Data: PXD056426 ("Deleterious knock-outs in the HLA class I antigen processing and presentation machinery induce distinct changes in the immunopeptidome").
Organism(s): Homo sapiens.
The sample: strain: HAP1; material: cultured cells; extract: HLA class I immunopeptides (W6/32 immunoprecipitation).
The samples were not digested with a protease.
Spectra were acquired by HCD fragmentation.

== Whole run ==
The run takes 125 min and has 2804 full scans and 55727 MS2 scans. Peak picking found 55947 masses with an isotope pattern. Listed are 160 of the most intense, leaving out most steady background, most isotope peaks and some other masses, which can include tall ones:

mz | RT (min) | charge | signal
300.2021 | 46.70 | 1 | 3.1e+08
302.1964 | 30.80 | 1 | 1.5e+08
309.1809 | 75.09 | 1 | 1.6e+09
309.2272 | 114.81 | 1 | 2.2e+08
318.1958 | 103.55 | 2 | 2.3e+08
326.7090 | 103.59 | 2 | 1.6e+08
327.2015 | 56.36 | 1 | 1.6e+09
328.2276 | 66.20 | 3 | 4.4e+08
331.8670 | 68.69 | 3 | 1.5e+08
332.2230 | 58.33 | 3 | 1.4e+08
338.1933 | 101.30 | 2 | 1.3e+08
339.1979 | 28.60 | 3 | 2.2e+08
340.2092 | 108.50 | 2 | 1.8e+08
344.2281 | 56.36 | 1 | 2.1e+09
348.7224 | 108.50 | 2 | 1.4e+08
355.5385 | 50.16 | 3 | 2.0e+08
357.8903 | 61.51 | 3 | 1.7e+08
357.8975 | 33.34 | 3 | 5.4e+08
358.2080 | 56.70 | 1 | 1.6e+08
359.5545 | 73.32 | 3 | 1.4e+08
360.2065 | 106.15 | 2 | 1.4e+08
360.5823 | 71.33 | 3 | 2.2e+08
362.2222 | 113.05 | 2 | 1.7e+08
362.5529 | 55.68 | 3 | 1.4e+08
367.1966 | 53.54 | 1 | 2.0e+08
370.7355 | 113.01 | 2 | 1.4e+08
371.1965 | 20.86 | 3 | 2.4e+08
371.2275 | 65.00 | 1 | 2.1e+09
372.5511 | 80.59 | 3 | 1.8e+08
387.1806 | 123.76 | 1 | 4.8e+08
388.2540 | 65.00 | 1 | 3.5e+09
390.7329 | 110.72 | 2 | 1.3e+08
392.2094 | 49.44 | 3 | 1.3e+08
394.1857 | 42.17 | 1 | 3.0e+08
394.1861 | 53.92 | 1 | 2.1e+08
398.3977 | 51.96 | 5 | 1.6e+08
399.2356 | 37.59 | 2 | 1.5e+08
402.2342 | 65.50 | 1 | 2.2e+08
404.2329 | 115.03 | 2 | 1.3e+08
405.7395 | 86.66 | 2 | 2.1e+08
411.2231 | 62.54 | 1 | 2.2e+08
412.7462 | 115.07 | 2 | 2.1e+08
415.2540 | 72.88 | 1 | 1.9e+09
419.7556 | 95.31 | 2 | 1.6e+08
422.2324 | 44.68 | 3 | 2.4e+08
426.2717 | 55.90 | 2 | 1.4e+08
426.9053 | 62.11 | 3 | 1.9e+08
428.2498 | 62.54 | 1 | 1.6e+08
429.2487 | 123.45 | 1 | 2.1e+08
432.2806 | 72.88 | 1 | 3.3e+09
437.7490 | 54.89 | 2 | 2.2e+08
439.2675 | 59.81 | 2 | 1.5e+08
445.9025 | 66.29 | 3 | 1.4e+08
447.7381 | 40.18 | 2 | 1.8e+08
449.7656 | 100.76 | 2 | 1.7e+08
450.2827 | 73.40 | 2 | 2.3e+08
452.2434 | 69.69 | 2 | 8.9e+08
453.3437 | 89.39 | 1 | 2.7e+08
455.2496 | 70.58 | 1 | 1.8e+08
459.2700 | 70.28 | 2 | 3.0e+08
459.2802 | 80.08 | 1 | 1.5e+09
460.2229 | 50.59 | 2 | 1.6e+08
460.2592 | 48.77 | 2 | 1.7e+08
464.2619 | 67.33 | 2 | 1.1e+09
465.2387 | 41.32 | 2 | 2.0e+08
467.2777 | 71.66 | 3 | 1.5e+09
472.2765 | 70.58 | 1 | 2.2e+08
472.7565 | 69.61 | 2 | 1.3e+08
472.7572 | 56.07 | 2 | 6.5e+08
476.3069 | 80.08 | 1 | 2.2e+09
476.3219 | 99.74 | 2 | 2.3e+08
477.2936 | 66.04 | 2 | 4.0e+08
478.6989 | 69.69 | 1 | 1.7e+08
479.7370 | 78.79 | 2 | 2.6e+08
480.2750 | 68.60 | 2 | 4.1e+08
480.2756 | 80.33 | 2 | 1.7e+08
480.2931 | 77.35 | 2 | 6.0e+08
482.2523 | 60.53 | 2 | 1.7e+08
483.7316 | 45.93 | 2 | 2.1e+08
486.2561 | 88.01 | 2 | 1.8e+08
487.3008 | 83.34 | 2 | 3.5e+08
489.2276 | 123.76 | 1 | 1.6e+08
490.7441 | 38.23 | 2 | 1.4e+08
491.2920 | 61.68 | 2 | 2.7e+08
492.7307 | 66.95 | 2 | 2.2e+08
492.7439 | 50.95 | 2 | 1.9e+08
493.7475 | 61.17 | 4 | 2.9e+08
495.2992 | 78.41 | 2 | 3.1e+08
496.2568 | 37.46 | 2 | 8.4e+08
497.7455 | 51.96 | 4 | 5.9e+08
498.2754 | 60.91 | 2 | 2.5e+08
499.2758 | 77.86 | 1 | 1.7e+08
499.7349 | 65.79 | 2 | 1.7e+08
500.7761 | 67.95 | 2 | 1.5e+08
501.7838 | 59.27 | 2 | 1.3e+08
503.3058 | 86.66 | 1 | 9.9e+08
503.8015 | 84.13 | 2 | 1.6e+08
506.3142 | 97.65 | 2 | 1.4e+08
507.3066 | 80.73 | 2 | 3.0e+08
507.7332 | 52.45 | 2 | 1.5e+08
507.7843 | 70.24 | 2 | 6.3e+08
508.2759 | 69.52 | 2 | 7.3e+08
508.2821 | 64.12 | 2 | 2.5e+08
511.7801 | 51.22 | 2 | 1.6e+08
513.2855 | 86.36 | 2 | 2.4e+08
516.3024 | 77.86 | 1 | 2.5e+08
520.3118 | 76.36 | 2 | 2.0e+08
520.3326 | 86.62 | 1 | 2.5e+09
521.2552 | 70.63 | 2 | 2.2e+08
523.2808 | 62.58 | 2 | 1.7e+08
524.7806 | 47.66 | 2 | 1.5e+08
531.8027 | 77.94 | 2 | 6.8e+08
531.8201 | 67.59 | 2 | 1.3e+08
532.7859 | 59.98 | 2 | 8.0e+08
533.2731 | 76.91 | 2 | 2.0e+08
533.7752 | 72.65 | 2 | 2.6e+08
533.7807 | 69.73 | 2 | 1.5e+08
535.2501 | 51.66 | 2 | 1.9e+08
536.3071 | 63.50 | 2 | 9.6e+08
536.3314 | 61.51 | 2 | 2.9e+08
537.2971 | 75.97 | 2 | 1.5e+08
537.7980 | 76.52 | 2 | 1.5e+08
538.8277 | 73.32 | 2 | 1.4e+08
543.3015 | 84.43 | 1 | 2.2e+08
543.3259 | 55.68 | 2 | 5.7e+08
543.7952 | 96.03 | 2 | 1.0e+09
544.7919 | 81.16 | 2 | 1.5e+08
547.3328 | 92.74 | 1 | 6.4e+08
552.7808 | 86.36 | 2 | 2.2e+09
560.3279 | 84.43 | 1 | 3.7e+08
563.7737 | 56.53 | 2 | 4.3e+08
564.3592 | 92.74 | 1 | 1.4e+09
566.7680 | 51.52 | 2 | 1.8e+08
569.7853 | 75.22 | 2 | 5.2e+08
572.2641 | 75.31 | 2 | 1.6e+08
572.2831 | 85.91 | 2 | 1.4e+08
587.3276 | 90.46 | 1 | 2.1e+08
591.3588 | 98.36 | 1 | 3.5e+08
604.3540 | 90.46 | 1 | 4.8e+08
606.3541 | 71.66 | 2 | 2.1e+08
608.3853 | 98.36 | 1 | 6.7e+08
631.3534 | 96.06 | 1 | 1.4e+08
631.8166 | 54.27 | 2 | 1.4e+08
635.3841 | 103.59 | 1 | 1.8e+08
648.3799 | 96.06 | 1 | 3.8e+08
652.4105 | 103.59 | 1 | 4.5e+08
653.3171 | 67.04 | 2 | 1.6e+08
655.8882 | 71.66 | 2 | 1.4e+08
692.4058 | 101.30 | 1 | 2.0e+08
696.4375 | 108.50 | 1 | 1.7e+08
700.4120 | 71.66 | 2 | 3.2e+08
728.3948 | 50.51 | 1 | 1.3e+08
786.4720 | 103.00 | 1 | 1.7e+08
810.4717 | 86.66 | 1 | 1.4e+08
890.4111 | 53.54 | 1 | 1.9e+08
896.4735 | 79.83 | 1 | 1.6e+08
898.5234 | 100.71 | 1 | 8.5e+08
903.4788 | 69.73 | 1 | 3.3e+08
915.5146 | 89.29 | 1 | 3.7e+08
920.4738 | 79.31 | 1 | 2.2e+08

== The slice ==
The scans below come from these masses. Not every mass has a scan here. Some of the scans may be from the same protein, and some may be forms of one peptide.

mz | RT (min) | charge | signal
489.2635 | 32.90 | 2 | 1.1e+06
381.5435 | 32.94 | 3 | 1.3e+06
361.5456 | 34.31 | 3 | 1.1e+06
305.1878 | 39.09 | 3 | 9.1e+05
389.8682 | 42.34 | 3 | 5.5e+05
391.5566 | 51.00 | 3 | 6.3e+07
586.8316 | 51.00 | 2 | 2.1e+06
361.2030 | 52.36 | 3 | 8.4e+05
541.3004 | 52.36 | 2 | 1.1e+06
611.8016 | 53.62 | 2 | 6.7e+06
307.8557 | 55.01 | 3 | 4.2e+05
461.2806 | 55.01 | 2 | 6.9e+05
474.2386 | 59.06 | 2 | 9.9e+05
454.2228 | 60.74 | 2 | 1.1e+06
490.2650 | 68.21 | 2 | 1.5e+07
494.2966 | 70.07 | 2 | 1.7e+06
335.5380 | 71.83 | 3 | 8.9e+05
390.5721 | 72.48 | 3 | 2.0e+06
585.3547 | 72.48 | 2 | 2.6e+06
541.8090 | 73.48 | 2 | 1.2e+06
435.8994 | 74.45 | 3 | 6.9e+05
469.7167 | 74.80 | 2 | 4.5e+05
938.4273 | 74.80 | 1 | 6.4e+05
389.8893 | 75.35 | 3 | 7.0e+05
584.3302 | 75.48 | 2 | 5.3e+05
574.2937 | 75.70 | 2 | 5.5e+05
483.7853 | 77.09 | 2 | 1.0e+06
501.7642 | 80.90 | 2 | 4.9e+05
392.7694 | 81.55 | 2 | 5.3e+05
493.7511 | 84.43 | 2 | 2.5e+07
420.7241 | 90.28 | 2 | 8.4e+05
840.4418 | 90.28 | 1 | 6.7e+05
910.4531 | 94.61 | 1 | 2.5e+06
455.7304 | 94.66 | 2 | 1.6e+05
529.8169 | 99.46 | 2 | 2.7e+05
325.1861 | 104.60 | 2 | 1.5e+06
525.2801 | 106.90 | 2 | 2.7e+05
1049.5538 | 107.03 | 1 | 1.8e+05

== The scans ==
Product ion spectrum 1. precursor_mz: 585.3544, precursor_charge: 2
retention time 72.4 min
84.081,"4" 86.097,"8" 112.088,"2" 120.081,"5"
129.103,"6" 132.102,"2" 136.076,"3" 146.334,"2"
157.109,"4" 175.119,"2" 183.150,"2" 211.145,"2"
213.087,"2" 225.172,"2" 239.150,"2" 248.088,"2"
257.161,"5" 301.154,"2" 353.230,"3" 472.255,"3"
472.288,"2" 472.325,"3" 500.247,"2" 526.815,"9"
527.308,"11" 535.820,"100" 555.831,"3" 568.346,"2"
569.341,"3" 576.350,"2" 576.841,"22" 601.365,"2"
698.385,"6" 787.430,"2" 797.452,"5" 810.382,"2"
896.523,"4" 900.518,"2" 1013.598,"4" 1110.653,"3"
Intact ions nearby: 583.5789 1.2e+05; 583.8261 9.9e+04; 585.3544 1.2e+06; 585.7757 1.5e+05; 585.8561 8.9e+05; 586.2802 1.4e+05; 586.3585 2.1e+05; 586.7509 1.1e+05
Candidate: RLLGEEVVRV
ID confidence: confident
Source protein: Telomere length regulation protein TEL2 homolog (TELO2, Q9Y4R8)
Peak labels: L/I immonium (86.097); R-17 immonium (112.088); y2-17 (257.161); y4 (472.325); b9^2 (526.815); b5 (569.341); parent-18^2 (576.350); parent-17^2 (576.841); y5 (601.365); b6 (698.385); y7 (787.430); b7 (797.452); b8 (896.523); y8 (900.518); y9 (1013.598)

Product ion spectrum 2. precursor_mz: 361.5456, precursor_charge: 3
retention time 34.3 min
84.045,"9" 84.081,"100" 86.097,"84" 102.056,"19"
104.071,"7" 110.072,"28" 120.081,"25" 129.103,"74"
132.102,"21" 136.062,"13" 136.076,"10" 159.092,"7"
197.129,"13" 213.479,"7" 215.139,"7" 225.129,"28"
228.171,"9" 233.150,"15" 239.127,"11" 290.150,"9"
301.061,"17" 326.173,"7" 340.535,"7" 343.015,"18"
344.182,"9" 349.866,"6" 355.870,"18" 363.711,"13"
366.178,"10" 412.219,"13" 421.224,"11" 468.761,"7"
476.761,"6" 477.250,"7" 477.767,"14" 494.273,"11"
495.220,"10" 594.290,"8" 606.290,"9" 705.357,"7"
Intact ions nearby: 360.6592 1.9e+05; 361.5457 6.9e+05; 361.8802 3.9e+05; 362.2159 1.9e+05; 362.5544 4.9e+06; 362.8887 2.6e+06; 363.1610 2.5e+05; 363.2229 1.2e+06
Candidate: KLDHEVKTL
ID confidence: confident
Source protein: Biogenesis of lysosome-related organelles complex 1 subunit 1 (BLOC1S1, P78537)
Peak labels: E-18 immonium (84.045); K-17 immonium (84.081); L/I immonium (86.097); E immonium (102.056); H immonium (110.072); y1 (132.102); y2-18 (215.139); y2 (233.150); b4-17^2 (239.127); parent-17^3 (355.870); y6^2 (363.711); int(LDH) (366.178); y7-18^2 (412.219); y7^2 (421.224); y8-18^2 (468.761); b4-17 (477.250); y8^2 (477.767); b4 (494.273); int(LDHE) (495.220); b5-17 (606.290); b6-17 (705.357)

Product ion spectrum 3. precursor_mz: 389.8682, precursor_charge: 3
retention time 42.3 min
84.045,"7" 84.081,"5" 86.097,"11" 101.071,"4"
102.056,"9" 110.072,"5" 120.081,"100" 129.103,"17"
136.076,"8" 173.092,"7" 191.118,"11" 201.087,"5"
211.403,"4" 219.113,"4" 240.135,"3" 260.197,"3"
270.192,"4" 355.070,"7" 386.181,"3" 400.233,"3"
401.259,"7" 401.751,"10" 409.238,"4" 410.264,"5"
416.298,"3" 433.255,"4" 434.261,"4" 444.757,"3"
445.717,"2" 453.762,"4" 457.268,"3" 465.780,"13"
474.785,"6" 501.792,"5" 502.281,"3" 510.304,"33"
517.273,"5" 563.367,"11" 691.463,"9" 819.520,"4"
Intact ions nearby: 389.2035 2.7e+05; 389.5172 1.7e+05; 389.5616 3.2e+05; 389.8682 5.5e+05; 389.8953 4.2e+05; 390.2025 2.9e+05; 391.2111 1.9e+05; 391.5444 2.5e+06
Candidate: KEFEEASSKL
ID confidence: possible
Source protein: Regulation of nuclear pre-mRNA domain-containing protein 2 (RPRD2, Q5VT52), if the peptide is right
Peak labels: E-18 immonium (84.045); K-17 immonium (84.081); L/I immonium (86.097); E immonium (102.056); F immonium (120.081); b2-18 (240.135); y2 (260.197); y4 (434.261)

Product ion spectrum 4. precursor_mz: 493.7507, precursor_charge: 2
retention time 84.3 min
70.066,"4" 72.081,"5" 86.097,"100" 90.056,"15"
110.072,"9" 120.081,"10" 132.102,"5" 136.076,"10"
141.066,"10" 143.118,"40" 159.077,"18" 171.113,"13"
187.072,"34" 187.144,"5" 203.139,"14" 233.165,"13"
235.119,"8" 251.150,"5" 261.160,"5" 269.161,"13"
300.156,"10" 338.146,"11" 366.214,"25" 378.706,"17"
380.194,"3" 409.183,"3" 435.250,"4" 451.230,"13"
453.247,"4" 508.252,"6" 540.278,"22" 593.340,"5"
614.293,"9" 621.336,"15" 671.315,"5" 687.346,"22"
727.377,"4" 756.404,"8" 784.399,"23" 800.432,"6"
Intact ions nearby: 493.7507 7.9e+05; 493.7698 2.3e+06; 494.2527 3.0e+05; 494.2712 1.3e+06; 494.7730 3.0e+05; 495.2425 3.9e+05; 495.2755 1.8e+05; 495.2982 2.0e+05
Candidate: GELFSSPHL
ID confidence: confident
Source protein: HAUS augmin-like complex subunit 7 (HAUS7, Q99871)
Peak labels: P immonium (70.066); L/I immonium (86.097); H immonium (110.072); F immonium (120.081); y1 (132.102); a2 (159.077); b2 (187.072); int(LF-28) (233.165); int(PH) (235.119); y2-18 (251.150); int(LF) (261.160); y2 (269.161); b3 (300.156); y3 (366.214); int(SSPH) (409.183); y4 (453.247); y5 (540.278); y6 (687.346); y7 (800.432)

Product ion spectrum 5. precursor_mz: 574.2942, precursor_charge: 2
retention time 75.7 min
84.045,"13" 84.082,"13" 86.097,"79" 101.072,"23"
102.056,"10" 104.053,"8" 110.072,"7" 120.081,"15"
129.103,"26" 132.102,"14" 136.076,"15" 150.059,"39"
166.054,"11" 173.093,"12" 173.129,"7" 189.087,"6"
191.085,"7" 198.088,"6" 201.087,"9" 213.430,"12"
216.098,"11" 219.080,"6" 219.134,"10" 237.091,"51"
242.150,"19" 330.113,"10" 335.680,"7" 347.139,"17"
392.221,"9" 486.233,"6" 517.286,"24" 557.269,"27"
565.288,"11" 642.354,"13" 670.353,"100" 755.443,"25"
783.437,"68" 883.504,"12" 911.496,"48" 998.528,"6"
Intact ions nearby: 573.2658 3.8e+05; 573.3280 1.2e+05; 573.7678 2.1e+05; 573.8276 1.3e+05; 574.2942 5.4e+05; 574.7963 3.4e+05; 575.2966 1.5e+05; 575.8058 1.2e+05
Candidate: REAEALLQSM
ID confidence: confident
Source protein: Cytoplasmic dynein 1 intermediate chain 2 (DYNC1I2, Q13409)
Peak labels: E-18 immonium (84.045); L/I immonium (86.097); Q immonium (101.072); E immonium (102.056); M immonium (104.053); y1 (150.059); int(EA-28) (173.093); int(QS-18) (198.088); int(EA) (201.087); int(QS) (216.098); y2-18 (219.080); y2 (237.091); int(LQ) (242.150); b6^2 (335.680); y3-18 (347.139); b7^2 (392.221); b4 (486.233); b5 (557.269); parent-18^2 (565.288); a6 (642.354); b6 (670.353); a7 (755.443); b7 (783.437); a8 (883.504); b8 (911.496); b9 (998.528)

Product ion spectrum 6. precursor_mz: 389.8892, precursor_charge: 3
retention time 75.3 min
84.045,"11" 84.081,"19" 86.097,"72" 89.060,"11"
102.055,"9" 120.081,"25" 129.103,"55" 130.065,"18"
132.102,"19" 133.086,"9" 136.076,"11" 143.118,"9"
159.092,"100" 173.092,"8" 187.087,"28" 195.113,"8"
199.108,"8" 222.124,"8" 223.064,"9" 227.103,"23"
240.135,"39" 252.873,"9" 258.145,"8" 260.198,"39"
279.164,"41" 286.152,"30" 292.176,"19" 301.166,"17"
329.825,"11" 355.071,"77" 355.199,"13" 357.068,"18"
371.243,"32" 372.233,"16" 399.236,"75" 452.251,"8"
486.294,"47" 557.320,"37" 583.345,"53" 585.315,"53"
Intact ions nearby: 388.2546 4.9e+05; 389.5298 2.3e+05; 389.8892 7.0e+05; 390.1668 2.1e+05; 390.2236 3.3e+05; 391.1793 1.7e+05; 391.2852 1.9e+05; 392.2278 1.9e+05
Candidate: RELWPPEKL
ID confidence: confident
Source protein: Protein PET100 homolog, mitochondrial (PET100, P0DJ07)
Peak labels: E-18 immonium (84.045); K-17 immonium (84.081); L/I immonium (86.097); E immonium (102.055); y1 (132.102); W immonium (159.092); int(PP) (195.113); int(PE-28) (199.108); int(PE) (227.103); int(EK-18) (240.135); int(EK) (258.145); y2 (260.198); b2 (286.152); y5^2 (292.176); int(PEK) (355.199); a3 (371.243); b3 (399.236); int(PPEK) (452.251); y4 (486.294); a4 (557.320); y5 (583.345); b4 (585.315)

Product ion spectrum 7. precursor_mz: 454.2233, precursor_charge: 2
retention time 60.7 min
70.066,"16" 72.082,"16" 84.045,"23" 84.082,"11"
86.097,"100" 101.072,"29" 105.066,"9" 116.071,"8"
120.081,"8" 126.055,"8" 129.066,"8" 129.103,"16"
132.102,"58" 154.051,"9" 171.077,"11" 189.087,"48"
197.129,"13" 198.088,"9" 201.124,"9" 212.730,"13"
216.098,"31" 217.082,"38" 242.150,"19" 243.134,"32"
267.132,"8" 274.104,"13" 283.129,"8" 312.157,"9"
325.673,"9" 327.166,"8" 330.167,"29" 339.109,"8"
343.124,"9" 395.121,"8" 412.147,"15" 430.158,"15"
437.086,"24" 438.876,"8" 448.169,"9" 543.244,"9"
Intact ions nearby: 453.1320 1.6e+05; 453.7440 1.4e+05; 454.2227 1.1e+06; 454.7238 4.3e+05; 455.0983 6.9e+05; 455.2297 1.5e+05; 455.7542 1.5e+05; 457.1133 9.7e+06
Candidate: SEGSSISQL
ID confidence: confident
Source protein: Ribosomal RNA processing protein 1 homolog B (RRP1B, Q14684)
Peak labels: E-18 immonium (84.045); L/I immonium (86.097); Q immonium (101.072); y1 (132.102); a2 (189.087); int(SQ-18) (198.088); int(SI) (201.124); int(SQ) (216.098); b2 (217.082); y2-18 (242.150); y2-17 (243.134); b3 (274.104); y3-17 (330.167); b4-18 (343.124); b5-18 (430.158); b5 (448.169); b6-18 (543.244)

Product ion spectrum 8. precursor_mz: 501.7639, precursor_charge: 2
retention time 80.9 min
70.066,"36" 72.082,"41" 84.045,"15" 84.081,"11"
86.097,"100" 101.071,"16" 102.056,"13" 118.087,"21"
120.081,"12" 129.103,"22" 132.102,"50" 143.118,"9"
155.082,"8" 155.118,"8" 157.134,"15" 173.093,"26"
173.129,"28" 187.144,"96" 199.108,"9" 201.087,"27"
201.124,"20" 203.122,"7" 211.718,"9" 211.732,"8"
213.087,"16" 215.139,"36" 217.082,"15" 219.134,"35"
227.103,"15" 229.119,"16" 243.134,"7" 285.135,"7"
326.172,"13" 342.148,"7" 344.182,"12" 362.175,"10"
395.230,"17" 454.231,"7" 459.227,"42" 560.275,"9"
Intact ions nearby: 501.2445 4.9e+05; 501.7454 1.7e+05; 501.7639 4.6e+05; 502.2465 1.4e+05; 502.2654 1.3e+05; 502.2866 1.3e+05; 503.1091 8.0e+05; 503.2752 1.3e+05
Candidate: TIVETPPM[Oxidation]V
ID confidence: confident
Source protein: Large ribosomal subunit protein uL3 (RPL3, P39023)
Peak labels: P immonium (70.066); V immonium (72.082); E-18 immonium (84.045); L/I immonium (86.097); E immonium (102.056); y1 (118.087); a2 (187.144); int(TP) (199.108); y2-64 (201.124); b2 (215.139); int(VE) (229.119); int(PPM[Oxidation]) (342.148); y3 (362.175); y4-64 (395.230); y4 (459.227); y5 (560.275)

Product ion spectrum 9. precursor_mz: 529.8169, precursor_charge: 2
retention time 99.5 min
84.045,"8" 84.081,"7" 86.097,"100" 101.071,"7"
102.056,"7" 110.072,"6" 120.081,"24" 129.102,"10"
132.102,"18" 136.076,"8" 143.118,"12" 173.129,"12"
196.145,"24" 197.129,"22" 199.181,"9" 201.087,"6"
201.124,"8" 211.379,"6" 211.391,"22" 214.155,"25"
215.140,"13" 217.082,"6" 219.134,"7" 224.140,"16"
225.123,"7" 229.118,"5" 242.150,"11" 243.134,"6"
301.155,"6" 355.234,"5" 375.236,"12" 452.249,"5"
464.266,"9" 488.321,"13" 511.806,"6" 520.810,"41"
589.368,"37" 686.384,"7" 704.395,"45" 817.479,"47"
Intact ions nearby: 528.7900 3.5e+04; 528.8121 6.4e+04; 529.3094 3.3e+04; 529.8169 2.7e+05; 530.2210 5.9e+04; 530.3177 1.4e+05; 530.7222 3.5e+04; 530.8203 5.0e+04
Candidate: QLLDTIRSL
ID confidence: confident
Source protein: HAUS augmin-like complex subunit 7 (HAUS7, Q99871)
Peak labels: Q-17 immonium (84.045); L/I immonium (86.097); a1 (101.071); y1 (132.102); int(TI-18) (197.129); y2-18 (201.124); a2 (214.155); int(TI) (215.140); int(DT) (217.082); y2 (219.134); b2-18 (224.140); b2-17 (225.123); int(LD) (229.118); b2 (242.150); b3 (355.234); y3 (375.236); b4-18 (452.249); b8^2 (464.266); y4 (488.321); parent-18^2 (520.810); y5 (589.368); y6-18 (686.384); y6 (704.395); y7 (817.479)

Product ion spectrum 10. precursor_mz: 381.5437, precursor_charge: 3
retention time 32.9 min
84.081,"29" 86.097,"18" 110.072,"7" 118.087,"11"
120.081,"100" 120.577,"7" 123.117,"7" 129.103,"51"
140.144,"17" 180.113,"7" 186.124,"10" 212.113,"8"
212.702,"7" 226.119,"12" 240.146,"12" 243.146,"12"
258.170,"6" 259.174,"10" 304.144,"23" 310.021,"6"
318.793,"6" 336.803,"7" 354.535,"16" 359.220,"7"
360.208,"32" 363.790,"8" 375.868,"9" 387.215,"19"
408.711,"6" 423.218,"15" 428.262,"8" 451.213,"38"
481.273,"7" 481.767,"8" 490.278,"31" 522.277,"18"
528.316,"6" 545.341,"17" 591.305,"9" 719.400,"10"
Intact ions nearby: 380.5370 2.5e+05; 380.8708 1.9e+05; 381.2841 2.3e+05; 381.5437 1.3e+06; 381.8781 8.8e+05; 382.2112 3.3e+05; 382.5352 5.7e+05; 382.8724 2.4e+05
Candidate: RM[Oxidation]FFGKNKV
ID confidence: confident
Source protein: mRNA turnover protein 4 homolog (MRTO4, Q9UKD2)
Peak labels: K-17 immonium (84.081); y1 (118.087); F immonium (120.081); b2-64 (240.146); b2 (304.144); parent-64^3 (360.208); parent-17^3 (375.868); b3-64 (387.215); a3 (423.218); int(GKNK) (428.262); b3 (451.213); y5-17 (528.316); y5 (545.341); b5-64 (591.305); b6-64 (719.400)

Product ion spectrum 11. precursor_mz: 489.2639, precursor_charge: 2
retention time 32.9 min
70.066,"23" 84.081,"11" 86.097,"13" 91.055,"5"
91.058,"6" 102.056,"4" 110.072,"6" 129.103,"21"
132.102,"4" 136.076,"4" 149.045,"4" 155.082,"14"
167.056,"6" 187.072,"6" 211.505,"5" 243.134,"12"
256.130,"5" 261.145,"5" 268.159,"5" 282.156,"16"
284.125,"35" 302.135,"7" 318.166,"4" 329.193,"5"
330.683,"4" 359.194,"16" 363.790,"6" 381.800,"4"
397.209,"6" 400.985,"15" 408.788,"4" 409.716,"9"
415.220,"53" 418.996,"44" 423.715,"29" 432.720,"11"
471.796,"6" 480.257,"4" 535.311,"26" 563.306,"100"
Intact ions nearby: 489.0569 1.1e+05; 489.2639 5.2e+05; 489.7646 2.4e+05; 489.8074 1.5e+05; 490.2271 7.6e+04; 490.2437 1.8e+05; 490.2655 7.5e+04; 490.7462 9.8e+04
Candidate: RATPHPGEL
ID confidence: confident
Source protein: Leucine-rich repeat-containing protein 1 (LRRC1, Q9BTT6)
Peak labels: P immonium (70.066); L/I immonium (86.097); E immonium (102.056); H immonium (110.072); y1 (132.102); int(PG) (155.082); int(GE) (187.072); y2-18 (243.134); y2 (261.145); b5^2 (282.156); int(PGE) (284.125); y3 (318.166); b3 (329.193); b6^2 (330.683); b7^2 (359.194); y4-18 (397.209); y4 (415.220); b8^2 (423.715); parent-18^2 (480.257); a5 (535.311); b5 (563.306)

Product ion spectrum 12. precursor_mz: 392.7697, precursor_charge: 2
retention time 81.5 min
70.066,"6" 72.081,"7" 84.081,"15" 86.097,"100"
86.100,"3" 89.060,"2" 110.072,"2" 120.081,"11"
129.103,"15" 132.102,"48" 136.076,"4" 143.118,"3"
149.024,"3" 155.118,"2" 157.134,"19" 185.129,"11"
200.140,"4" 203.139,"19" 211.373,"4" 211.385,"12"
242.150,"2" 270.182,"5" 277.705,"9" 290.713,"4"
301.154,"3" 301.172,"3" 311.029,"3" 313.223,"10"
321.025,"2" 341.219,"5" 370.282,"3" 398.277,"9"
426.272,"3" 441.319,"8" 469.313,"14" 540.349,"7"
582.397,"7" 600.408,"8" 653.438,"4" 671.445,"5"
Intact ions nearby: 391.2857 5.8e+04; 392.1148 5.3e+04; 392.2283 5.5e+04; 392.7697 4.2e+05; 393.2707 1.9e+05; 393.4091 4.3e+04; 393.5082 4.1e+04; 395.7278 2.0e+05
Candidate: LAKVGIAL
ID confidence: confident
Source protein: Stalled ribosome sensor GCN1 (GCN1, Q92616)
Peak labels: V immonium (72.081); K-17 immonium (84.081); L/I immonium (86.097); y1 (132.102); a2 (157.134); b2 (185.129); int(AK) (200.140); y2 (203.139); int(GIA) (242.150); int(VGI) (270.182); b3 (313.223); int(VGIA) (341.219); int(KVGI) (398.277); a5 (441.319); b5 (469.313); b6 (582.397); y6 (600.408); b7 (653.438); y7 (671.445)

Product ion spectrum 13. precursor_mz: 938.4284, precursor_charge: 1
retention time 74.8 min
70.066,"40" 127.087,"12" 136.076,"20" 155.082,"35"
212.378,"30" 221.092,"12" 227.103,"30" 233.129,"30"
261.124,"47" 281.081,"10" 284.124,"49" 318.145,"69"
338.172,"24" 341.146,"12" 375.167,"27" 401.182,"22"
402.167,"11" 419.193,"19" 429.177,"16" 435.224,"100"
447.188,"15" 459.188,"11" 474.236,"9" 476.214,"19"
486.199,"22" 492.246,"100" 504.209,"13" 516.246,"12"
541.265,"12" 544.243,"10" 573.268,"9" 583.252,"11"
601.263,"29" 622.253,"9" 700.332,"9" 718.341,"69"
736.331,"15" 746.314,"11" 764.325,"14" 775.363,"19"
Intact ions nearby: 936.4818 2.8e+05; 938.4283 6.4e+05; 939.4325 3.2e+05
Candidate: YGPEGPYGV
ID confidence: confident
Source protein: Membrane-associated progesterone receptor component 1 (PGRMC1, O00264)
Peak labels: P immonium (70.066); int(GP-28) (127.087); Y immonium (136.076); int(GP) (155.082); b2 (221.092); int(PE) (227.103); int(PY-28) (233.129); int(PY) (261.124); int(GPE) (284.124); b3 (318.145); y3 (338.172); int(GPEG) (341.146); int(GPYG) (375.167); a4 (419.193); b4-18 (429.177); y4 (435.224); b4 (447.188); a5 (476.214); b5-18 (486.199); y5 (492.246); b5 (504.209); int(PEGPY) (544.243); a6 (573.268); b6-18 (583.252); b6 (601.263); y7-18 (700.332); y7 (718.341); a7 (736.331); b7-18 (746.314); b7 (764.325); y8 (775.363)

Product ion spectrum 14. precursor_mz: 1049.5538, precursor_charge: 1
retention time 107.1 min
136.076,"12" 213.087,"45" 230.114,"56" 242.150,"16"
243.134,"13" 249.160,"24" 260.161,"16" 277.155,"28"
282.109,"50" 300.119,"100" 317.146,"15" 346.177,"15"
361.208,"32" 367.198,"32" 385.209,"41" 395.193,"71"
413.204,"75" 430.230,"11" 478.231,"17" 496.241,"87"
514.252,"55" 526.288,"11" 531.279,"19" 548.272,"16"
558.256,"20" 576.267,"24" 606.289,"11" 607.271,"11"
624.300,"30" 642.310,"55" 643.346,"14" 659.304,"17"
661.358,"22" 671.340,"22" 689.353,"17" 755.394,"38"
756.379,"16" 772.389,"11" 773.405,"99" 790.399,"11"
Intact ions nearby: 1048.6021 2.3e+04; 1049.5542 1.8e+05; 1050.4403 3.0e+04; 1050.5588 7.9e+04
Candidate: YLPDSLTQL
ID confidence: confident
Source protein: Leucine-rich repeat-containing protein 1 (LRRC1, Q9BTT6)
Peak labels: Y immonium (136.076); y2-18 (242.150); a2 (249.160); y2 (260.161); b2 (277.155); int(PDS-18) (282.109); int(PDS) (300.119); y3 (361.208); int(LPDS) (413.204); int(SLTQ) (430.230); int(PDSLT) (514.252); a5 (548.272); b5-18 (558.256); b5 (576.267); int(PDSLTQ) (642.310); a6 (661.358); b6-18 (671.340); b6 (689.353); y7-18 (755.394); y7-17 (756.379); b7-18 (772.389); y7 (773.405); b7 (790.399)

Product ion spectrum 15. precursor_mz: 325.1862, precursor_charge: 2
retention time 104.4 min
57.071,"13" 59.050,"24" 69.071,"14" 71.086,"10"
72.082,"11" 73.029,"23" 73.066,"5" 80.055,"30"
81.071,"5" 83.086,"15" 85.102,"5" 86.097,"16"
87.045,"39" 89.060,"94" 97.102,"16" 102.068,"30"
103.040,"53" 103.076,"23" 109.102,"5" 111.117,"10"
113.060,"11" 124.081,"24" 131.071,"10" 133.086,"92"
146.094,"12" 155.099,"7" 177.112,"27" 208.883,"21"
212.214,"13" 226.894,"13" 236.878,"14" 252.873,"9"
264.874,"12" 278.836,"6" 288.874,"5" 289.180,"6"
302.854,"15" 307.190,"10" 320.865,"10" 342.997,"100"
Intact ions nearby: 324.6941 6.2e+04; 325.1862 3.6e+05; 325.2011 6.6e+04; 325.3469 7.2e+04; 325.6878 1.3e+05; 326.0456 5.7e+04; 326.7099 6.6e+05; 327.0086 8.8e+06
Candidate: unassigned

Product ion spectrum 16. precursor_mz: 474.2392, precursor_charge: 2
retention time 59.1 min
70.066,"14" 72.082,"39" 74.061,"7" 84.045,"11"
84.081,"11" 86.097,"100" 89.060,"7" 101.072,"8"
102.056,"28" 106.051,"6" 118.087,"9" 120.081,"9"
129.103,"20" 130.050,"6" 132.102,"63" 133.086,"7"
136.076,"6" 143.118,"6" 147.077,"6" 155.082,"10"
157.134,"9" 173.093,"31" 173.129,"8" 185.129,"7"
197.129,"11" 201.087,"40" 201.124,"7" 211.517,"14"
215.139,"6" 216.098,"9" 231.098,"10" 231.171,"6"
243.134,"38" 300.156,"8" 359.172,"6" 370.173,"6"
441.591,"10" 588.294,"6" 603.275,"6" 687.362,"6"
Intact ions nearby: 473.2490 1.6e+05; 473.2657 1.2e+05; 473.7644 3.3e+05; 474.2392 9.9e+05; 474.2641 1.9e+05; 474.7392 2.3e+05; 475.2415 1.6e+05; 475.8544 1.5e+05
Candidate: AEVSQATEL
ID confidence: unlikely
Source protein: Leucine-rich repeat-containing protein 1 (LRRC1, Q9BTT6), if the peptide is right
Peak labels: V immonium (72.082); T immonium (74.061); E-18 immonium (84.045); L/I immonium (86.097); Q immonium (101.072); E immonium (102.056); y1 (132.102); a2 (173.093); b2 (201.087); int(SQ) (216.098); int(TE) (231.098); y2-18 (243.134); b3 (300.156)

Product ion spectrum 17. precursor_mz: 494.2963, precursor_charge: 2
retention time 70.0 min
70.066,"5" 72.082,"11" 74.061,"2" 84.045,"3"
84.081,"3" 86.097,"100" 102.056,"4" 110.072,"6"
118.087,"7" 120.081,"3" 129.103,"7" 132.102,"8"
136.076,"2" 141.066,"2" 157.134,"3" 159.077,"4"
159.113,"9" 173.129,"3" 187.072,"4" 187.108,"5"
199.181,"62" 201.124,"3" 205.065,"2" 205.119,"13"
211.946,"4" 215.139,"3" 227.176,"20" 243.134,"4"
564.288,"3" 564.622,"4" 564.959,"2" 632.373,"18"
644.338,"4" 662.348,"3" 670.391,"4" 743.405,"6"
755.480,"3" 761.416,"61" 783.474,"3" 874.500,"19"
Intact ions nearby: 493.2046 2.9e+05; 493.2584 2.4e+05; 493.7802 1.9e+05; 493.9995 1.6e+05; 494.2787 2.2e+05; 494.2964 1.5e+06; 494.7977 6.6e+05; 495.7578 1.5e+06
Candidate: ILEGRTISV
ID confidence: confident
Source protein: Integrator complex subunit 8 (INTS8, Q75QN2)
Peak labels: V immonium (72.082); T immonium (74.061); E-18 immonium (84.045); L/I immonium (86.097); E immonium (102.056); y1 (118.087); int(EG-28) (159.077); int(IS-28) (173.129); int(EG) (187.072); y2-18 (187.108); a2 (199.181); int(IS) (201.124); y2 (205.119); int(TI) (215.139); b2 (227.176); int(LE) (243.134); y6 (632.373); b6 (670.391); y7-18 (743.405); a7 (755.480); y7 (761.416); b7 (783.474); y8 (874.500)

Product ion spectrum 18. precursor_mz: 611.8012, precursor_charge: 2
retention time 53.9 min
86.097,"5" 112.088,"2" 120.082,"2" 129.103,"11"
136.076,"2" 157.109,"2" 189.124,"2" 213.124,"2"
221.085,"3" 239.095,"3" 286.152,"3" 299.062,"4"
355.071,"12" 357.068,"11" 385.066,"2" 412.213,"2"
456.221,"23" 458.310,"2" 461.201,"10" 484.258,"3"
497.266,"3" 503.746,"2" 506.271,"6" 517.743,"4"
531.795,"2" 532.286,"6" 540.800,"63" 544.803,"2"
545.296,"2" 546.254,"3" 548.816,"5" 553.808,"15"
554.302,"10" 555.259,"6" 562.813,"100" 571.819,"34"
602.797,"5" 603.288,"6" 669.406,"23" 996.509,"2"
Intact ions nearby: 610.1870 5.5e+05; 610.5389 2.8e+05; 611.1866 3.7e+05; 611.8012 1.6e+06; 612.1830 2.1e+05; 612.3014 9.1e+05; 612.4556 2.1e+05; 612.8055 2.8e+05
Candidate: no peptide assigned

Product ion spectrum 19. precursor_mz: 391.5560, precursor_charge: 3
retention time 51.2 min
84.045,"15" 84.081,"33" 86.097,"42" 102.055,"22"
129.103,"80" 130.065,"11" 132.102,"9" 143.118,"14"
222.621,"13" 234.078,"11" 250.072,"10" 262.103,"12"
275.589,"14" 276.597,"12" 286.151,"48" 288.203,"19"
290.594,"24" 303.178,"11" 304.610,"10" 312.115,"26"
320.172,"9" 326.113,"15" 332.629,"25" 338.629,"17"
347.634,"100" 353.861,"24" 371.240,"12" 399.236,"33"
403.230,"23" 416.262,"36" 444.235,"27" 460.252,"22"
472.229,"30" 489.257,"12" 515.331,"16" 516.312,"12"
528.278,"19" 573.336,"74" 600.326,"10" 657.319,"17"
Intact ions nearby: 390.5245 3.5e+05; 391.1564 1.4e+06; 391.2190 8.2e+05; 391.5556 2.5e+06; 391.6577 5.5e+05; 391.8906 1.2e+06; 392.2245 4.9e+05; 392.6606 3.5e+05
Candidate: REWKGIDRL
ID confidence: confident
Source protein: Ribosomal RNA processing protein 1 homolog B (RRP1B, Q14684)
Peak labels: E-18 immonium (84.045); K-17 immonium (84.081); L/I immonium (86.097); E immonium (102.055); y1 (132.102); b2 (286.151); y2 (288.203); b5-18^2 (320.172); y3 (403.230); a3 (444.235); b3 (472.229); y4 (516.312); y5 (573.336); b4 (600.326)

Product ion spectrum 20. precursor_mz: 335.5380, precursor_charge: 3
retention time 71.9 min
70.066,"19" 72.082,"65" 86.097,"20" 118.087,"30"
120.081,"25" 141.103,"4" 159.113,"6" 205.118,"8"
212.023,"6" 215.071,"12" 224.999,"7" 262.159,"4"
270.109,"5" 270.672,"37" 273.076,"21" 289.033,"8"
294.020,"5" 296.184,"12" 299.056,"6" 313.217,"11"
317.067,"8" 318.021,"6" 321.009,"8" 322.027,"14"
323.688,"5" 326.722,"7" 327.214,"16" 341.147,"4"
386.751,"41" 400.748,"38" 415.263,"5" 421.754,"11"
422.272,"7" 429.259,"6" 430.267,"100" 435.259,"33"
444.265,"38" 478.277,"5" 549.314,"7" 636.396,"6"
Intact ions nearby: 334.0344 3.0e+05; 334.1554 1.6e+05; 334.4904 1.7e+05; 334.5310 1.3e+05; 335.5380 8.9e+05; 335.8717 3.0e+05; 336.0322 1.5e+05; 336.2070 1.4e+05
Candidate: RLGGRLFSV
ID confidence: likely
Alternative assignments: RGRIAVFSV - unlikely
The fragments do not clearly separate these candidates.
Source protein: 4'-phosphopantetheine phosphatase (PANK4, Q9NVE7), if the peptide is right
Peak labels under the best match: V immonium (72.082); L/I immonium (86.097); y1 (118.087); F immonium (120.081); y2 (205.118); b5-17^2 (262.159); b5^2 (270.672); b3 (327.214); b7^2 (400.748); b8-18^2 (435.259); b8^2 (444.265); b6-17 (636.396)

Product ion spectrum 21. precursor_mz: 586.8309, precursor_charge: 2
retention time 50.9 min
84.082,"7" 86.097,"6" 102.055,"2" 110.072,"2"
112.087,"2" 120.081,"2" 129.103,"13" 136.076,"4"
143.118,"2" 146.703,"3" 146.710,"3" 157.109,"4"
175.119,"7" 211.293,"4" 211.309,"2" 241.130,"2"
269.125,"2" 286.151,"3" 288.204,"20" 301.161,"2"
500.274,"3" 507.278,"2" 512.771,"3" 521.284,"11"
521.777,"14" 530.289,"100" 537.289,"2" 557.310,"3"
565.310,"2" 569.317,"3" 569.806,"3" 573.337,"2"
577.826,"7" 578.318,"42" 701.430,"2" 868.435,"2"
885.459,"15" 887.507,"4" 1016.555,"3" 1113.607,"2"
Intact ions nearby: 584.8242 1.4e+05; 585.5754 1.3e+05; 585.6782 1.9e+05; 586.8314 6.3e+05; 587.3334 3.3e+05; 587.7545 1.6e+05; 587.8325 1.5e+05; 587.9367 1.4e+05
The same neutral mass as scan 19, at another charge and at about the same time. Recurring here: scan 19's b2, y2 and y5.
Candidate: REWKGIDRL
ID confidence: confident
Source protein: Ribosomal RNA processing protein 1 homolog B (RRP1B, Q14684)
Peak labels: K-17 immonium (84.082); L/I immonium (86.097); E immonium (102.055); R-17 immonium (112.087); b2-17 (269.125); b2 (286.151); y2 (288.204); b8-17^2 (512.771); b8^2 (521.284); y5 (573.337); parent-18^2 (577.826); parent-17^2 (578.318); y6 (701.430); b7-17 (868.435); b7 (885.459); y7 (887.507); y8 (1016.555)

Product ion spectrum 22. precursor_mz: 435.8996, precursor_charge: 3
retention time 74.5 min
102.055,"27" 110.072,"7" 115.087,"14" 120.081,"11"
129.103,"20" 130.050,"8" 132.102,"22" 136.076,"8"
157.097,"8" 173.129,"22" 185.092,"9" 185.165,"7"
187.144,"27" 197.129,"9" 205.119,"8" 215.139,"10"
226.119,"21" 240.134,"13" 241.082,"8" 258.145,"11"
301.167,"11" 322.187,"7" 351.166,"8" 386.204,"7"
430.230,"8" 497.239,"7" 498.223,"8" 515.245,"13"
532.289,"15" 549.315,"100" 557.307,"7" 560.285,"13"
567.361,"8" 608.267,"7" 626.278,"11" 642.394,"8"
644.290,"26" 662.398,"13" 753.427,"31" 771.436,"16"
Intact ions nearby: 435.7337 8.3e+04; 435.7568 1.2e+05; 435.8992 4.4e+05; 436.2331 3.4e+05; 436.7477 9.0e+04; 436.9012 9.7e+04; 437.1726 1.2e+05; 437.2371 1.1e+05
Candidate: KEQEEINFRL
ID confidence: confident
Source protein: Rab11 family-interacting protein 4 (RAB11FIP4, Q86YS3)
Peak labels: E immonium (102.055); F immonium (120.081); y1 (132.102); b3-17^2 (185.092); b2-18 (240.134); b2 (258.145); b3 (386.204); b4-18 (497.239); b4-17 (498.223); b4 (515.245); y4-17 (532.289); y4 (549.315); b5-18 (626.278); b5 (644.290); y5 (662.398)

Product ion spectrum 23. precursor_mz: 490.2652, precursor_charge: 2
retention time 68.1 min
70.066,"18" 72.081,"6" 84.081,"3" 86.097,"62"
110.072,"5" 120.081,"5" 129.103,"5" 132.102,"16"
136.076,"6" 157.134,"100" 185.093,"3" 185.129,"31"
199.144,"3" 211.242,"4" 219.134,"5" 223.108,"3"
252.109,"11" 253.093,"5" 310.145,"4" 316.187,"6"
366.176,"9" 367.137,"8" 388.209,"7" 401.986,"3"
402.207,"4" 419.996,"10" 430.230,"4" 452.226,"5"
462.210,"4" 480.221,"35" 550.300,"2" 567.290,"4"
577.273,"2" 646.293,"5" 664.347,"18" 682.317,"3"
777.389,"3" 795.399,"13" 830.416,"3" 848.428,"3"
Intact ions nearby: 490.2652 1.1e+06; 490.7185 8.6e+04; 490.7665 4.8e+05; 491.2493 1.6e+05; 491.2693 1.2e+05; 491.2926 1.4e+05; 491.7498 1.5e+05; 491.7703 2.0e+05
Candidate: AILDHNPSI
ID confidence: confident
Source protein: Rab11 family-interacting protein 4 (RAB11FIP4, Q86YS3)
Peak labels: P immonium (70.066); L/I immonium (86.097); H immonium (110.072); y1 (132.102); a2 (157.134); int(PS) (185.093); b2 (185.129); y2 (219.134); int(HN) (252.109); int(DH) (253.093); y3 (316.187); int(LDH) (366.176); int(DHN) (367.137); y4 (430.230); int(LDHN) (480.221); b5 (550.300); y5 (567.290); b6 (664.347); y6 (682.317); y7-18 (777.389); y7 (795.399); b8-18 (830.416); b8 (848.428)

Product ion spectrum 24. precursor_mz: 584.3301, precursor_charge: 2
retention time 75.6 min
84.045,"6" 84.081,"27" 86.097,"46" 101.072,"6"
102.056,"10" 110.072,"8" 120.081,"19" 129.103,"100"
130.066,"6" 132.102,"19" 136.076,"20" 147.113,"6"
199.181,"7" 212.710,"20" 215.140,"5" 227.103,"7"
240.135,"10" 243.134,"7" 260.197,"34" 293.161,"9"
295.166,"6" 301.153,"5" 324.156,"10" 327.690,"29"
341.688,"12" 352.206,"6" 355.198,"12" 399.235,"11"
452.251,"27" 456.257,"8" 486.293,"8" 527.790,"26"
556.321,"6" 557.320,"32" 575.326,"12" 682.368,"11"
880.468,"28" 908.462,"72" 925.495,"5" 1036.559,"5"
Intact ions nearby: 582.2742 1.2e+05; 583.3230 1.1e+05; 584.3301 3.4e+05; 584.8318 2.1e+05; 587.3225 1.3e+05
The same neutral mass as scan 6, at another charge and at about the same time. Recurring here: scan 6's b3, y1, y2 and y4.
Candidate: RELWPPEKL
ID confidence: confident
Source protein: Protein PET100 homolog, mitochondrial (PET100, P0DJ07)
Peak labels: E-18 immonium (84.045); K-17 immonium (84.081); L/I immonium (86.097); E immonium (102.056); y1 (132.102); y2 (260.197); b4^2 (293.161); int(PPE) (324.156); b5^2 (341.688); int(PEK) (355.198); b3 (399.235); int(PPEK) (452.251); y4 (486.293); parent-18^2 (575.326); b5 (682.368); a7 (880.468); b7 (908.462); b8 (1036.559)

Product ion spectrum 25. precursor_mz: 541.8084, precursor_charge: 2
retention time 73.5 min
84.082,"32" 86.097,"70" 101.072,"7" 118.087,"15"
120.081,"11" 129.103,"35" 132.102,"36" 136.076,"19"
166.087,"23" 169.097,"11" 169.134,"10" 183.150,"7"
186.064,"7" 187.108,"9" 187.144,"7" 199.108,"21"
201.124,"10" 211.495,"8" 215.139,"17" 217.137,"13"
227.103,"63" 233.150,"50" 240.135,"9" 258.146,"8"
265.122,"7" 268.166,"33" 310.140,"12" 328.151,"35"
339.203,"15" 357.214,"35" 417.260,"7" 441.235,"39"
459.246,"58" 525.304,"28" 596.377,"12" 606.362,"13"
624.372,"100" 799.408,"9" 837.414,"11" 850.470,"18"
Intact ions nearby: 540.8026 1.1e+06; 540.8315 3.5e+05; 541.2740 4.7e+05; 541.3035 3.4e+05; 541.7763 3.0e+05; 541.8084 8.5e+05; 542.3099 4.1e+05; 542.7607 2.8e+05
Candidate: KEVPAVPETL
ID confidence: confident
Source protein: Large ribosomal subunit protein uL30 (RPL7, P18124)
Peak labels: K-17 immonium (84.082); L/I immonium (86.097); y1 (132.102); int(PA) (169.097); int(PE-28) (199.108); y2-18 (215.139); int(PE) (227.103); y2 (233.150); b2-18 (240.135); b2 (258.146); int(VPA) (268.166); int(PET-18) (310.140); int(PET) (328.151); b3-18 (339.203); b3 (357.214); y4-18 (441.235); y4 (459.246); b5 (525.304); a6 (596.377); b6-18 (606.362); b6 (624.372); b8 (850.470)

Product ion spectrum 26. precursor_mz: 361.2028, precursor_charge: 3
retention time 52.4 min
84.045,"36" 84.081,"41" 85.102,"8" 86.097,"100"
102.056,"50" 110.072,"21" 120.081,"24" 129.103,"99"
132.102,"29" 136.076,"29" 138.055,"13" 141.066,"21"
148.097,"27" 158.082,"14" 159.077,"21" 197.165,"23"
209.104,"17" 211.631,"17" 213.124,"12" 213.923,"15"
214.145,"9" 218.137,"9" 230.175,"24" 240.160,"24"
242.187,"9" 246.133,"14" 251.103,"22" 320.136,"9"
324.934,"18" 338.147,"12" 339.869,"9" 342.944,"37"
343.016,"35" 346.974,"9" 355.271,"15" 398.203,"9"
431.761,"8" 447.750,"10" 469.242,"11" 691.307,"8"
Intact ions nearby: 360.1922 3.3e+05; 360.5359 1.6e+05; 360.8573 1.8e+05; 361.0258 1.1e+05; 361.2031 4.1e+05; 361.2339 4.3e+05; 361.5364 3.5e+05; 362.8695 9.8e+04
Candidate: KILEEAHEL
ID confidence: confident
Source protein: Son of sevenless homolog 1 (SOS1, Q07889)
Peak labels: E-18 immonium (84.045); K-17 immonium (84.081); L/I immonium (86.097); E immonium (102.056); H immonium (110.072); y1 (132.102); b2 (242.187); int(EAH-18) (320.136); int(EAH) (338.147); b3 (355.271); y3 (398.203); y4 (469.242)

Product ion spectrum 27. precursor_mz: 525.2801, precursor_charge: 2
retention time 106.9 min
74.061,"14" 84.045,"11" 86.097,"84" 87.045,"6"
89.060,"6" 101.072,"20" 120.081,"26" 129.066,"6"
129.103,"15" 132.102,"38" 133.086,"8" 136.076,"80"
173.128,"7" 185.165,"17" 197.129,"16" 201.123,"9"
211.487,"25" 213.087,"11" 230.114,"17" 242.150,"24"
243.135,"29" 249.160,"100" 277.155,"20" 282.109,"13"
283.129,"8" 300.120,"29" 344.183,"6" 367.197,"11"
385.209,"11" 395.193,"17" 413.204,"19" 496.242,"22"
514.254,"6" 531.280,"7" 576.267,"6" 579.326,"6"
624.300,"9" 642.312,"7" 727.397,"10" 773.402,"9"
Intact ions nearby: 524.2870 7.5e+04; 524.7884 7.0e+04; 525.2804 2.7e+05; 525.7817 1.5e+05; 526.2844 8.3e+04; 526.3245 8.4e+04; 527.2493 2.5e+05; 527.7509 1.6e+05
Same neutral mass as scan 14, at another charge and at about the same time. Shared peaks include that scan's b2, b5 and y7.
Candidate: YLPDSLTQL
ID confidence: probable
Source protein: Leucine-rich repeat-containing protein 1 (LRRC1, Q9BTT6)
Peak labels: T immonium (74.061); Q-17 immonium (84.045); L/I immonium (86.097); Q immonium (101.072); y1 (132.102); Y immonium (136.076); int(SL-28) (173.128); int(SL) (201.123); int(PD) (213.087); int(TQ) (230.114); y2-18 (242.150); y2-17 (243.135); a2 (249.160); b2 (277.155); int(PDS-18) (282.109); int(PDS) (300.120); y3-17 (344.183); int(LPDS) (413.204); int(PDSLT) (514.254); b5 (576.267); int(PDSLTQ) (642.312); y7 (773.402)

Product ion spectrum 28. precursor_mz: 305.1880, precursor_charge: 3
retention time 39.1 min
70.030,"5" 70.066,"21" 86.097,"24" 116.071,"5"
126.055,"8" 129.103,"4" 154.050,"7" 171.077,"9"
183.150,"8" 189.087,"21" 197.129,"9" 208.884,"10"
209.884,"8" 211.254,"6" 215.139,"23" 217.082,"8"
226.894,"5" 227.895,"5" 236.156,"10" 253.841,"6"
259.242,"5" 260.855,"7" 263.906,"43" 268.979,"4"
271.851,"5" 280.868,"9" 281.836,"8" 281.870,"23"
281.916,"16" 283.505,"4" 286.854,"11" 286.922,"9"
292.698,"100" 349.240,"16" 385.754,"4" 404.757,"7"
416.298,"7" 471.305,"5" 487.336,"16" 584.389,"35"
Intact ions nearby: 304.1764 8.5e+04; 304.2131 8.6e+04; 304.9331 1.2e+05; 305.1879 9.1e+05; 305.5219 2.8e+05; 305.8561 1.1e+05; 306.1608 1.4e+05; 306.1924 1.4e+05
Candidate: SELPAKRL
ID confidence: confident
Source protein: Cip1-interacting zinc finger protein (CIZ1, Q9ULV3)
Peak labels: P immonium (70.066); L/I immonium (86.097); a2 (189.087); b2 (217.082); y5^2 (292.698); y6^2 (349.240); y7-18^2 (404.757); y3 (416.298); y4 (487.336); y5 (584.389)

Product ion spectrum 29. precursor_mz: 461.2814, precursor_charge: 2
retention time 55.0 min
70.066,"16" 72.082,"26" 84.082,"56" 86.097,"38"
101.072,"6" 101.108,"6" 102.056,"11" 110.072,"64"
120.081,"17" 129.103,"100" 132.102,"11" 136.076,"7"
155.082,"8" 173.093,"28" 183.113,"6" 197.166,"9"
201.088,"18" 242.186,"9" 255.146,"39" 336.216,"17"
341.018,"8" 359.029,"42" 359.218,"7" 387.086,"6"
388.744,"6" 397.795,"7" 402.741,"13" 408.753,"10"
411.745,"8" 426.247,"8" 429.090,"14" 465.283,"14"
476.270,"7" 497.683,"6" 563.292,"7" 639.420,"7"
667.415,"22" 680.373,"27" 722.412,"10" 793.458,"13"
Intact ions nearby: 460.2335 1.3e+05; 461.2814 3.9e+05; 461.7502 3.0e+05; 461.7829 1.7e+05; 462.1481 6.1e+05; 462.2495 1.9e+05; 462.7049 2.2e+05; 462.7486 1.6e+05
Candidate: KLGASPLHV
ID confidence: confident
Source protein: V-type proton ATPase subunit S1 (ATP6AP1, Q15904)
Peak labels: P immonium (70.066); V immonium (72.082); K-17 immonium (84.082); L/I immonium (86.097); a1 (101.108); H immonium (110.072); b2 (242.186); y2 (255.146); b8^2 (402.741); y4 (465.283); a7 (639.420); b7 (667.415); y7 (680.373); y8 (793.458)

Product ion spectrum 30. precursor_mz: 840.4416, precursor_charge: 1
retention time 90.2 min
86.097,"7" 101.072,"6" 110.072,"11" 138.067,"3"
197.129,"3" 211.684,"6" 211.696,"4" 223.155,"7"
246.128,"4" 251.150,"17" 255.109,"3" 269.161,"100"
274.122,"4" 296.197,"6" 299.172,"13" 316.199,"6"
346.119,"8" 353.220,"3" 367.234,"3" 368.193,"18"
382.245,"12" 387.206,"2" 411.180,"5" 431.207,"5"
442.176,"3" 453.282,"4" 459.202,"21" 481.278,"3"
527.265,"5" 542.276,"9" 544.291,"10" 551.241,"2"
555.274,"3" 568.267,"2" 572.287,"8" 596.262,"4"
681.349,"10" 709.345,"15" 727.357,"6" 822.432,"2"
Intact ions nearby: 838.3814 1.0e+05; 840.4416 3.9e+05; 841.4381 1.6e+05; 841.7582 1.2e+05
Candidate: GLAGCGHLL
ID confidence: probable
Source protein: Cysteine-rich motor neuron 1 protein (CRIM1, Q9NZV1)
Peak labels: L/I immonium (86.097); H immonium (110.072); b4 (299.172); y3 (382.245); int(CGHL) (411.180); a6 (431.207); b6 (459.202); y5 (542.276); a7 (568.267); b7 (596.262); a8 (681.349); b8 (709.345); parent-18 (822.432)

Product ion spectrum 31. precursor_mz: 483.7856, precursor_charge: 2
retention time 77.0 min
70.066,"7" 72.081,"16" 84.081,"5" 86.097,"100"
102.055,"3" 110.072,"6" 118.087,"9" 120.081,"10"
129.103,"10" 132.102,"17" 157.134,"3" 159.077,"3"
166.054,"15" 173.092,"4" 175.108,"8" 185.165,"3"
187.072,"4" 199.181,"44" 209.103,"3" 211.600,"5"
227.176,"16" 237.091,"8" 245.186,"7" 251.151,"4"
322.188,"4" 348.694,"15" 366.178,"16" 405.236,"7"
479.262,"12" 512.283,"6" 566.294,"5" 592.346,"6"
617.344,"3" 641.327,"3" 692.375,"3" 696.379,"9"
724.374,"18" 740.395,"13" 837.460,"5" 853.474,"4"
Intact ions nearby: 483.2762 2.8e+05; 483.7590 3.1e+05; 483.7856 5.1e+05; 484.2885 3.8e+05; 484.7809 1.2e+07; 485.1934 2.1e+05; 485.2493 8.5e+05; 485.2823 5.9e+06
Candidate: ILVEHISGV
ID confidence: confident
Source protein: eIF-2-alpha kinase GCN2 (EIF2AK4, Q9P2K8)
Peak labels: V immonium (72.081); L/I immonium (86.097); E immonium (102.055); H immonium (110.072); y1 (118.087); y2 (175.108); a2 (199.181); b2 (227.176); int(HI) (251.151); int(VEH) (366.178); int(LVEH) (479.262); y5 (512.283); b5 (592.346); y6 (641.327); y7 (740.395); y8 (853.474)

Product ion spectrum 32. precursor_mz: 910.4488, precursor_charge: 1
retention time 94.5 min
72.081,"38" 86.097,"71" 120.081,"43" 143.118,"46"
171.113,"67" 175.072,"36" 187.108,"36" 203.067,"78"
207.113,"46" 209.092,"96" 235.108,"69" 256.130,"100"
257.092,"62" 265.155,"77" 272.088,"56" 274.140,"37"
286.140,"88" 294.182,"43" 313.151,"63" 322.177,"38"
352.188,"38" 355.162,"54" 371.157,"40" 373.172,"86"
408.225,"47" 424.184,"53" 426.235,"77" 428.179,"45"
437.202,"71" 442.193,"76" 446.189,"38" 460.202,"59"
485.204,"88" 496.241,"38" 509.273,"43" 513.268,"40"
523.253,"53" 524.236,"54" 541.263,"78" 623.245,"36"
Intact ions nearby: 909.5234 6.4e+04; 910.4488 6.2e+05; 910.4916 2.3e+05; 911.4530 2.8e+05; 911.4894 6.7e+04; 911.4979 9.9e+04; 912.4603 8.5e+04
Candidate: GLDSSVSFV
ID confidence: probable
Source protein: Telomere length regulation protein TEL2 homolog (TELO2, Q9Y4R8)
Peak labels: V immonium (72.081); L/I immonium (86.097); F immonium (120.081); a2 (143.118); b2 (171.113); int(SSV-18) (256.130); y2 (265.155); int(SSV) (274.140); b3 (286.140); y3 (352.188); b4-18 (355.162); b4 (373.172); b5-18 (442.193); b5 (460.202); b6-18 (541.263)

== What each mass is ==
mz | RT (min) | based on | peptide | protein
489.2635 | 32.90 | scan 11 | RATPHPGEL | LRRC1
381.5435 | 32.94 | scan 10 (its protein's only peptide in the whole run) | RM[Oxidation]FFGKNKV | MRTO4 (rests on one peptide)
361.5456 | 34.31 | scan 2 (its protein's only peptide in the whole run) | KLDHEVKTL | BLOC1S1 (rests on one peptide)
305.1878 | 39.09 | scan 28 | SELPAKRL | CIZ1
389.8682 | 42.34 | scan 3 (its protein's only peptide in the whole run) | KEFEEASSKL (uncertain) | RPRD2, if the peptide is right (rests on one peptide)
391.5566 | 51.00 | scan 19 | REWKGIDRL | RRP1B
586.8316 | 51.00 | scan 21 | REWKGIDRL | RRP1B
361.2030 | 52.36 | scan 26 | KILEEAHEL | SOS1
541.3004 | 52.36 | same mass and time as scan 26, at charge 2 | KILEEAHEL | SOS1
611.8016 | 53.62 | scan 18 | no label | -
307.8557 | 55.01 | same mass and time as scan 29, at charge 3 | KLGASPLHV | ATP6AP1
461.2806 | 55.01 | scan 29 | KLGASPLHV | ATP6AP1
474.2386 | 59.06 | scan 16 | AEVSQATEL (only a guess) | LRRC1, if the peptide is right
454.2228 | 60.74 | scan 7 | SEGSSISQL | RRP1B
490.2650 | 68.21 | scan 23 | AILDHNPSI | RAB11FIP4
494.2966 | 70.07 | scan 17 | ILEGRTISV | INTS8
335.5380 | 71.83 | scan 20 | RLGGRLFSV (uncertain) | PANK4, if the peptide is right
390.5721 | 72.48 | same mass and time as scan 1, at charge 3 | RLLGEEVVRV | TELO2
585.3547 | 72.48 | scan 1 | RLLGEEVVRV | TELO2
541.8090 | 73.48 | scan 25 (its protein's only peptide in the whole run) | KEVPAVPETL | RPL7 (rests on one peptide)
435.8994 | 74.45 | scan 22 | KEQEEINFRL | RAB11FIP4
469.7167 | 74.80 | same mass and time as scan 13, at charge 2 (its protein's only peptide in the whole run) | YGPEGPYGV | PGRMC1 (rests on one peptide)
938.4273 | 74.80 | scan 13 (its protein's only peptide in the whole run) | YGPEGPYGV | PGRMC1 (rests on one peptide)
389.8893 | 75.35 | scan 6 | RELWPPEKL | PET100
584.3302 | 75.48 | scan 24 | RELWPPEKL | PET100
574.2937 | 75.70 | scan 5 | REAEALLQSM | DYNC1I2
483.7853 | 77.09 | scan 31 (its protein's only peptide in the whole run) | ILVEHISGV | EIF2AK4 (rests on one peptide)
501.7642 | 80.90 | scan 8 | TIVETPPM[Oxidation]V | RPL3
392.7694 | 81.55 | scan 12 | LAKVGIAL | GCN1
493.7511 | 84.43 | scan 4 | GELFSSPHL | HAUS7
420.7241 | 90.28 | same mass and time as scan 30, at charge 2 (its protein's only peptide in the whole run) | GLAGCGHLL | CRIM1 (rests on one peptide)
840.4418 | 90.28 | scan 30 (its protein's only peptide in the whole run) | GLAGCGHLL | CRIM1 (rests on one peptide)
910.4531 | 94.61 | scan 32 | GLDSSVSFV | TELO2
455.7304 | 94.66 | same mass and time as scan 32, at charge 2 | GLDSSVSFV | TELO2
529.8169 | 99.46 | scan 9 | QLLDTIRSL | HAUS7
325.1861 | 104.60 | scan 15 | no label | -
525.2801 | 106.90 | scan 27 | YLPDSLTQL | LRRC1
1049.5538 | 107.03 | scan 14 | YLPDSLTQL | LRRC1

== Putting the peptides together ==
- Scans 1 and 32: 2 peptides of Telomere length regulation protein TEL2 homolog (TELO2, Q9Y4R8). These scans cover residues 186-195 and 206-214 of its 837 residues.
- Scans 4 and 9: 2 peptides of HAUS augmin-like complex subunit 7 (HAUS7, Q99871). These scans cover residues 132-140 and 166-174 of its 358 residues.
- Scans 7, 19 and 21: 2 peptides of Ribosomal RNA processing protein 1 homolog B (RRP1B, Q14684). These scans cover residues 104-112 and 335-343 of its 758 residues.
- Scans 11, 14 and 27: 2 peptides of Leucine-rich repeat-containing protein 1 (LRRC1, Q9BTT6). These scans cover residues 165-173 and 478-486 of its 524 residues. Scan 16 may belong here too.
- Scans 22 and 23: 2 peptides of Rab11 family-interacting protein 4 (RAB11FIP4, Q86YS3). These scans cover residues 605-614 and 624-632 of its 637 residues.